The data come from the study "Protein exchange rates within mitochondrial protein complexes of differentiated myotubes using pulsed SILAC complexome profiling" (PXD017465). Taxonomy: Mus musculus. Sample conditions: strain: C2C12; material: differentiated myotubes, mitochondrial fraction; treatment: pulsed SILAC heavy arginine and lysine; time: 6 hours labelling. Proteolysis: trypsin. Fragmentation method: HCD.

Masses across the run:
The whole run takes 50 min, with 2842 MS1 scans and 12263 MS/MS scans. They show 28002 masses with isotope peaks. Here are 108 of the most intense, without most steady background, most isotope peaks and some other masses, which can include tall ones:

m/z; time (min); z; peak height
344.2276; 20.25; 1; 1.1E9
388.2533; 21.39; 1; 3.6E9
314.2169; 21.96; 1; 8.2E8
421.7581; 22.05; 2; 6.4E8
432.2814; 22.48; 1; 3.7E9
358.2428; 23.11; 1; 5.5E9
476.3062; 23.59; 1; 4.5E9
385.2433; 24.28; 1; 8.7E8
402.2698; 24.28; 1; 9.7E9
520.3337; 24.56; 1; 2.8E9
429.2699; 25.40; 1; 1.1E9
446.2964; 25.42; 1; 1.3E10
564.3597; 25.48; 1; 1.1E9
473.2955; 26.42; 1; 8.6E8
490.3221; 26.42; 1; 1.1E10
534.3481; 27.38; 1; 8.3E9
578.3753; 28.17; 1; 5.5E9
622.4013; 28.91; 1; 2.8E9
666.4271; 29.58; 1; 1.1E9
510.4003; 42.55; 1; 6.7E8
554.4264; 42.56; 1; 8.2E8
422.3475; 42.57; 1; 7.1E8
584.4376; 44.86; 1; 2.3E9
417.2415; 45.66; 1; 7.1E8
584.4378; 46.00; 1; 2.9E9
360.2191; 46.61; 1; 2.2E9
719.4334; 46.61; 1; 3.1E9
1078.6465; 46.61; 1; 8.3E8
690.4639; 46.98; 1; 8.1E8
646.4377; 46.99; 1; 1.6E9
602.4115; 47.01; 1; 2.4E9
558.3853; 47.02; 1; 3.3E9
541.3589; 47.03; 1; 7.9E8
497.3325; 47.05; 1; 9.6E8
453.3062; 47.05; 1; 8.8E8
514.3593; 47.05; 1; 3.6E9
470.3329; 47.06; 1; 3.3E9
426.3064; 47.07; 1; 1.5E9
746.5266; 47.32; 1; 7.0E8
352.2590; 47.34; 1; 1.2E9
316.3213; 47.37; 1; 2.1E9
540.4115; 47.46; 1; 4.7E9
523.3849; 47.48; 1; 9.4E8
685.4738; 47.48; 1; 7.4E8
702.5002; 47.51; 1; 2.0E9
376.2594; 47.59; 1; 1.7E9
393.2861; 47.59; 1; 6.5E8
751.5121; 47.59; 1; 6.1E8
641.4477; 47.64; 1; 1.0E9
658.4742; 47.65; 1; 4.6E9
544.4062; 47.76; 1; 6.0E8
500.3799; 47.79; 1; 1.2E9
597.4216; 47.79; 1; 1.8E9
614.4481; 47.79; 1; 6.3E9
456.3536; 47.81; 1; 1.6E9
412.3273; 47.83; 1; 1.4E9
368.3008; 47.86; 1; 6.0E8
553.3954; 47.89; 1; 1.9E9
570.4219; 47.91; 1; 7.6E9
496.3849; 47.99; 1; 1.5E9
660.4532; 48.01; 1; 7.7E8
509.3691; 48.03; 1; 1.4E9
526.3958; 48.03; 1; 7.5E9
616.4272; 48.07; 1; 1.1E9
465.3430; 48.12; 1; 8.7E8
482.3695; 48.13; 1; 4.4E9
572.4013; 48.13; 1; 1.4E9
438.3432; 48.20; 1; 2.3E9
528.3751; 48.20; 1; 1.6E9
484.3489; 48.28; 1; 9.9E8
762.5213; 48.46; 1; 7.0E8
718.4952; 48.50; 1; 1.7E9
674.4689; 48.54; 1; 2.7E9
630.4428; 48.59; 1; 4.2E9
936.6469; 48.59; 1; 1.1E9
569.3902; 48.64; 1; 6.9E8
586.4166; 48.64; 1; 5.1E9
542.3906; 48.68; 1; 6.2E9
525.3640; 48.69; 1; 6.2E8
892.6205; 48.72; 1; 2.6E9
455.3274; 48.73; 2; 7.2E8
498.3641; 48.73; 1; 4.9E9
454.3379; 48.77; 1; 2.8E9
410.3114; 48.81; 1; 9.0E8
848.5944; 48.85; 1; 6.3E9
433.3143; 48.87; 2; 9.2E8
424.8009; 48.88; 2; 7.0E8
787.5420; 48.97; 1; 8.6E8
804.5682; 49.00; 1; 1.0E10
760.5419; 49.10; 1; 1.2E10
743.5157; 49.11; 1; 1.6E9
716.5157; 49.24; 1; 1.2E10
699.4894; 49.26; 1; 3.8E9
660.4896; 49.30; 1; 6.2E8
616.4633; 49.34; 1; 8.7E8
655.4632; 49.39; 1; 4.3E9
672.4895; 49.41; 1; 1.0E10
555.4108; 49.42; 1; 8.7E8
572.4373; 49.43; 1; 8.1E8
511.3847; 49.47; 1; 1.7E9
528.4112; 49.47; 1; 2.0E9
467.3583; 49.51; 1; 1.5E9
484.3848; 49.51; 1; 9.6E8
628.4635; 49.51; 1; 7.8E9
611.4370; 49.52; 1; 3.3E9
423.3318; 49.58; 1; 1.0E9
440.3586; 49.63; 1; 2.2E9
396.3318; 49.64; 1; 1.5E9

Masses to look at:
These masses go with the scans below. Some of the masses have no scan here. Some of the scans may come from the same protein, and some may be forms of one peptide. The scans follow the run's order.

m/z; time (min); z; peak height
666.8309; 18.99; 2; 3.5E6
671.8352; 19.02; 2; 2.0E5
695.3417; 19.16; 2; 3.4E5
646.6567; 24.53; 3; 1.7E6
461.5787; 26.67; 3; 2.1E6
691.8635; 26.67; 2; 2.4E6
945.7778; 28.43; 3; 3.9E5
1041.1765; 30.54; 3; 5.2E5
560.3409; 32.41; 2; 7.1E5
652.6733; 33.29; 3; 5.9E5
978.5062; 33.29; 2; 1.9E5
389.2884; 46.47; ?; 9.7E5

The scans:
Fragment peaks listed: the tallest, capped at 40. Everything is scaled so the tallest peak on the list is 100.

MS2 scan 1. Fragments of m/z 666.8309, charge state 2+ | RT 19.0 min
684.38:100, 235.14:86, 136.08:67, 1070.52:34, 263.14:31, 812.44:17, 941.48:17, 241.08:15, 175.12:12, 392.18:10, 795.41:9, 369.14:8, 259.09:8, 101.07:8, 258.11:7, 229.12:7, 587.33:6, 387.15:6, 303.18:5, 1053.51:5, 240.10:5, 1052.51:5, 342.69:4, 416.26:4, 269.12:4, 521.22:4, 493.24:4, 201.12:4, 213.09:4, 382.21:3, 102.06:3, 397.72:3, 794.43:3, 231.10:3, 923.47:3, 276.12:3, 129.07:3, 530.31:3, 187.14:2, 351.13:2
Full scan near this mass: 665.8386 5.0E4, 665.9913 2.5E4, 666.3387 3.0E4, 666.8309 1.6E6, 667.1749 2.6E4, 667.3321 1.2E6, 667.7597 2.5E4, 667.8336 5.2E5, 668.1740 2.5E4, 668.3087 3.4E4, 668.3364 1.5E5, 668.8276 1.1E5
Ranking:
* YVEEQPGNLQR	0.99
Source protein: MICOS complex subunit Mic27 (Apool, Q78IK4)
Peak annotations:
101.07 Imm-Q
102.06 Imm-E
136.08 Imm-Y
175.12 y1
201.12 internal VE-CO
229.12 internal VE
231.10 internal EE-CO
235.14 a2
240.10 internal EQ-H2O
241.08 internal EE-H2O
258.11 internal EQ
259.09 internal EE
263.14 b2
269.12 internal PGN
303.18 y2
342.69 y6++
369.14 internal EEQ-H2O
382.21 internal PGNL
387.15 internal EEQ
392.18 b3
416.26 y3
521.22 b4
530.31 y4
587.33 y5
684.38 y6
795.41 y7-NH3
812.44 y7
923.47 y8-H2O
941.48 y8
1052.51 y9-H2O
1070.52 y9

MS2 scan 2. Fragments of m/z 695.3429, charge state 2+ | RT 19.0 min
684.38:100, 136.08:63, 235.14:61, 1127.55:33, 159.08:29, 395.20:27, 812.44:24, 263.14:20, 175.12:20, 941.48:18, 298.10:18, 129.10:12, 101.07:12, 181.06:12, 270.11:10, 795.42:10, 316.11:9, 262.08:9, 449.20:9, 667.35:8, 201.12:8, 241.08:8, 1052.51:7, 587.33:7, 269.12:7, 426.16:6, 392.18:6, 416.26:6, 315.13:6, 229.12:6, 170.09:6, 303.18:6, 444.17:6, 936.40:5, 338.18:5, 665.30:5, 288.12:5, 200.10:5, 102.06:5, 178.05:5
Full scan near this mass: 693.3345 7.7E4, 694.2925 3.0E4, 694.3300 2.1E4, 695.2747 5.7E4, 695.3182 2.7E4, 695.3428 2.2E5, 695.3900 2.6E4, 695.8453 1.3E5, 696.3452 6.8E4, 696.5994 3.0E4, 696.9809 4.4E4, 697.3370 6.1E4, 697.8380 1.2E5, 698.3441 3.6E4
Compared with scan 1, the neutral mass is about 57.02 Da heavier. Shared peaks include scan 1's b2, y1, y2, y3, y5, y6, y7 and y8. Shifted by that mass: scan 1's b3 to 449.20, y9 to 1127.55.
Ranking:
* YVE(cam)EQPGNLQR	0.75
Source protein: MICOS complex subunit Mic27 (Apool, Q78IK4), if the peptide is right
Peak annotations:
101.07 Imm-Q
102.06 Imm-E
136.08 Imm-Y
175.12 y1
235.14 a2
263.14 b2
269.12 internal PGN
288.12 internal E(cam)E-CO
298.10 internal E(cam)E-H2O
303.18 y2
316.11 internal E(cam)E
416.26 y3
426.16 internal E(cam)EQ-H2O
444.17 internal E(cam)EQ
449.20 b3
587.33 y5
667.35 y6-NH3
684.38 y6
795.42 y7-NH3
812.44 y7
941.48 y8
1127.55 y9

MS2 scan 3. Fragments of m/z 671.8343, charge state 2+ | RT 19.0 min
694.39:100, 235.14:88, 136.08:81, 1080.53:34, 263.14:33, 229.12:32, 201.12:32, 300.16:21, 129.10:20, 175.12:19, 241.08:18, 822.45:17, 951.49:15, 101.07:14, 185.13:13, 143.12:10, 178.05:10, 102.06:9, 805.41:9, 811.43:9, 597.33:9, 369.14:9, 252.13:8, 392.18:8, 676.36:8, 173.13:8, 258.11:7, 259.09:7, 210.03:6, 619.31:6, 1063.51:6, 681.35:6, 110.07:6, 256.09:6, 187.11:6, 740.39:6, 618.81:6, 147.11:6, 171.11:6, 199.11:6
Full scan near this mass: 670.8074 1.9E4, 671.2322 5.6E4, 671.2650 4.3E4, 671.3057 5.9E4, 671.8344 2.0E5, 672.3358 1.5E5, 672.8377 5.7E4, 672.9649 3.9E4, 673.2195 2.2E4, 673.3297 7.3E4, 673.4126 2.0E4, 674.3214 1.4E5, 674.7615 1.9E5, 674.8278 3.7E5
Against scan 1, this peptide measures about 10.01 Da heavier. The peaks in common include that scan's b2 and b3. Moved by the same mass: scan 1's y1 to 185.13, y6 to 694.39, y7 to 822.45, y8 to 951.49, y9 to 1080.53.
Ranking:
* YVEEQPGNLQR(+10)	0.99
Source protein: MICOS complex subunit Mic27 (Apool, Q78IK4)
Peak annotations:
101.07 Imm-Q
102.06 Imm-E
136.08 Imm-Y
185.13 y1
201.12 internal VE-CO
229.12 internal VE
235.14 a2
241.08 internal EE-H2O
258.11 internal EQ
259.09 internal EE
263.14 b2
392.18 b3
694.39 y6
822.45 y7
951.49 y8
1063.51 y9-NH3
1080.53 y9

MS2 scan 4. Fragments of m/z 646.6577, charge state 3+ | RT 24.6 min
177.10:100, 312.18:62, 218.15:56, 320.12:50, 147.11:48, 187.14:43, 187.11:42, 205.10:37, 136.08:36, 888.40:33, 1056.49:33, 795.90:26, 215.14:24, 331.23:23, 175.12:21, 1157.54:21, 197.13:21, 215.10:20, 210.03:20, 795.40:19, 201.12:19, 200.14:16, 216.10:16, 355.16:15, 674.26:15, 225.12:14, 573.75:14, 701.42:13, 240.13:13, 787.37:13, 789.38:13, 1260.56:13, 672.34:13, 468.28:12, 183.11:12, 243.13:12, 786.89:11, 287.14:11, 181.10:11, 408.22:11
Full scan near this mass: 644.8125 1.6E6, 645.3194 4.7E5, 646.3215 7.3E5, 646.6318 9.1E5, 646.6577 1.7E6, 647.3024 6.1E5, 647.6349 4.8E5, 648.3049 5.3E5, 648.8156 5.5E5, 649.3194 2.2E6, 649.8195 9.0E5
Ranking: not identified

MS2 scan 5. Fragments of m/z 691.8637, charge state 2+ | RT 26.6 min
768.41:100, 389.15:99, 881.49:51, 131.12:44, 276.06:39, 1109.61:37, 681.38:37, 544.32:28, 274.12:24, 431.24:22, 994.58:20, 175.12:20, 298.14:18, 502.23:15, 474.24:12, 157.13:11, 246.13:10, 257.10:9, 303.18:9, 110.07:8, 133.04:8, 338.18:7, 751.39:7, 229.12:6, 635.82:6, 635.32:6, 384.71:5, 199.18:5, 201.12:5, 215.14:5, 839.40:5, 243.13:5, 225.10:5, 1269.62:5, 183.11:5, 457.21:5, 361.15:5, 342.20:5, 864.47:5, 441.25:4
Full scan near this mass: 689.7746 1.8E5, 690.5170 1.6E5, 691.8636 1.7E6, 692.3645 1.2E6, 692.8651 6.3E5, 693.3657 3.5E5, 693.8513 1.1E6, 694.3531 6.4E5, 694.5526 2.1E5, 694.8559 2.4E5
Ranking:
* LC(cam)DLLSHLQQR	0.99
Source protein: Caspase recruitment domain-containing protein 19 (Card19, Q9D1I2)
Peak annotations:
110.07 Imm-H
133.04 Imm-C(cam)
175.12 y1
183.11 internal LS-H2O
201.12 internal LS
225.10 internal SH
229.12 internal DL
246.13 a2
274.12 b2
276.06 internal C(cam)D
303.18 y2
338.18 internal LSH
342.20 internal DLL
361.15 a3
384.71 y6++
389.15 b3
431.24 y3
441.25 y7++
474.24 a4
502.23 b4
544.32 y4
635.32 y10++
635.82 y10++ M+1
681.38 y5
751.39 y6-NH3
768.41 y6
839.40 b7
864.47 y7-NH3
881.49 y7
994.58 y8
1109.61 y9
1269.62 y10

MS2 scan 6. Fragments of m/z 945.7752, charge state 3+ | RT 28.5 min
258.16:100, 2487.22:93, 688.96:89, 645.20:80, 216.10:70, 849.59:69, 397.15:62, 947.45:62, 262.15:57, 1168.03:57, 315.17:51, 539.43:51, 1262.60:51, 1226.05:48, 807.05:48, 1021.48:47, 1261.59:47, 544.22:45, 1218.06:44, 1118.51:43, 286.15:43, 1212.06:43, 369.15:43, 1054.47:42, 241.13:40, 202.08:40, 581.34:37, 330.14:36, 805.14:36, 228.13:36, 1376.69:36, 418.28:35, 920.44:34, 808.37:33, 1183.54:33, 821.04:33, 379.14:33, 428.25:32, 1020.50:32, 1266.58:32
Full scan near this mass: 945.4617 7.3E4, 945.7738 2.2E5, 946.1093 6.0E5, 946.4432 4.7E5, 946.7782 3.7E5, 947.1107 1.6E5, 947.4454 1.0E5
Ranking: unknown

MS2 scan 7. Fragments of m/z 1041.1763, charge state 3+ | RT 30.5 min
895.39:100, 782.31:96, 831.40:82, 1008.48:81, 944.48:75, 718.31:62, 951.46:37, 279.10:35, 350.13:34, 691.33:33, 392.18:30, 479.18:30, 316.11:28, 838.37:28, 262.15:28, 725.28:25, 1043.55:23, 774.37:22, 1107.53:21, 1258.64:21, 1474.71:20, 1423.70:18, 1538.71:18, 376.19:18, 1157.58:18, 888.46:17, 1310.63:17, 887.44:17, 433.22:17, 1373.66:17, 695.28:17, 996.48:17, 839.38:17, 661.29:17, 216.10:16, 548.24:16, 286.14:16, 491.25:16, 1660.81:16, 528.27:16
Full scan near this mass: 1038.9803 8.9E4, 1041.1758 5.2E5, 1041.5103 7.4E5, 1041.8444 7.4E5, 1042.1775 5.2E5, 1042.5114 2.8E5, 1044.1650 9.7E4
Ranking:
* VLYDAEISQIHQSVTDTNVILSM(ox)D(cam)NSR	0.40
Source protein: Keratin, type II cytoskeletal 2 epidermal (KRT2, P35908, Homo sapiens) (or a close relative), a common contaminant, if the peptide is right
Peak annotations:
262.15 y2
316.11 internal DAE
350.13 internal YDA
376.19 y3
392.18 internal LYD
479.18 internal YDAE
491.25 b4
548.24 y4
691.33 b6
695.28 y5
718.31 y6-CH4SO
782.31 y6
831.40 y7-CH4SO
895.39 y7
944.48 y8-CH4SO
1008.48 y8
1043.55 y9-CH4SO
1157.58 y10-CH4SO
1258.64 y11-CH4SO
1373.66 b24++
1474.71 y13-CH4SO
1538.71 y13
1660.81 y15-CH4SO

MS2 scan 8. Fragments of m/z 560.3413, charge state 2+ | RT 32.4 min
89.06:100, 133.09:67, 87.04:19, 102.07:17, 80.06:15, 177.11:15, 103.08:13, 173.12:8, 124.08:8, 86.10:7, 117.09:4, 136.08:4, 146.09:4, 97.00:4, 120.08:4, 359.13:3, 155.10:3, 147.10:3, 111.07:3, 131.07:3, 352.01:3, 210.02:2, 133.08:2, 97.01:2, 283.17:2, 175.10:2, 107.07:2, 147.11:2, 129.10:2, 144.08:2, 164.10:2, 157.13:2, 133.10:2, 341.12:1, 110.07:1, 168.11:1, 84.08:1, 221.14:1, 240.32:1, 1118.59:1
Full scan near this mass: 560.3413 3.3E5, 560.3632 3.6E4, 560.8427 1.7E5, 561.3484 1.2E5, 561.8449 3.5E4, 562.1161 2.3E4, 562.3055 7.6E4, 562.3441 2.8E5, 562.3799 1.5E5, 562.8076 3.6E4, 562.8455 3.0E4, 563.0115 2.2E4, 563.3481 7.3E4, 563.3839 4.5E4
Ranking: unidentified

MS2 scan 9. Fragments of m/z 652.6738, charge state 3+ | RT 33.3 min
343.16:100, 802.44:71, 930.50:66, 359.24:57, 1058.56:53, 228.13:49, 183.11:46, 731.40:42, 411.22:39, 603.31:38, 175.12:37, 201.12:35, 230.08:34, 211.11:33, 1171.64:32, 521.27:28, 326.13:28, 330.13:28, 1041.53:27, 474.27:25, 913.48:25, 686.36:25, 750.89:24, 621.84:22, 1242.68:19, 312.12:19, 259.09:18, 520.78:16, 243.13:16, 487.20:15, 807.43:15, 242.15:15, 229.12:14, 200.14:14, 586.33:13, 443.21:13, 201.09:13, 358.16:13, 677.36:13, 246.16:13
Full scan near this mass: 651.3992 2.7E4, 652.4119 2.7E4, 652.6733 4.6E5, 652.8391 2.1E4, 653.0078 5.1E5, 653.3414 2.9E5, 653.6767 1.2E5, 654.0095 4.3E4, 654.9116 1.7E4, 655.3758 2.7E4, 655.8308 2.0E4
Ranking:
* LNDLEEALQQAKEDLAR	0.99
Source protein: Keratin, type II cytoskeletal 2 epidermal (KRT2, P35908, Homo sapiens) (or a close relative), a common contaminant
Peak annotations:
175.12 y1
200.14 a2
201.09 internal EA
201.12 internal DL-CO
211.11 b2-NH3
228.13 b2
229.12 internal DL
230.08 internal ND
242.15 internal LQ
243.13 internal LE
246.16 y2
259.09 internal EE
312.12 internal EEA-H2O
326.13 b3-NH3
330.13 internal EEA
343.16 b3
358.16 internal DLE
359.24 y3
443.21 internal LEEA
474.27 y4
487.20 internal DLEE
520.78 y9-H2O++
521.27 y9-NH3++
586.33 y10++
603.31 y5
621.84 y11++
677.36 b12++
686.36 y12++
731.40 y6
750.89 y13++
802.44 y7
807.43 y14++
913.48 y8-NH3
930.50 y8
1041.53 y9-NH3
1058.56 y9
1171.64 y10
1242.68 y11

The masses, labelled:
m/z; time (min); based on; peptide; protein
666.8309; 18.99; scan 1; YVEEQPGNLQR; Apool
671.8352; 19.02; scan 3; YVEEQPGNLQR(+10); Apool
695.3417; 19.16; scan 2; YVE(cam)EQPGNLQR (uncertain); Apool, if the peptide is right
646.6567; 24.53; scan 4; unknown; -
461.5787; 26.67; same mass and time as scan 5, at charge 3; LC(cam)DLLSHLQQR; Card19
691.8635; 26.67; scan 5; LC(cam)DLLSHLQQR; Card19
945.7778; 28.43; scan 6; unknown; -
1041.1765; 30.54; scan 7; VLYDAEISQIHQSVTDTNVILSM(ox)D(cam)NSR (only a guess); KRT2 of Homo sapiens (or a close relative), a contaminant, if the peptide is right
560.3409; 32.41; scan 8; unknown; -
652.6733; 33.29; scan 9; LNDLEEALQQAKEDLAR; KRT2 of Homo sapiens (or a close relative), a contaminant
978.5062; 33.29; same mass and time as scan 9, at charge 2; LNDLEEALQQAKEDLAR; KRT2 of Homo sapiens (or a close relative), a contaminant
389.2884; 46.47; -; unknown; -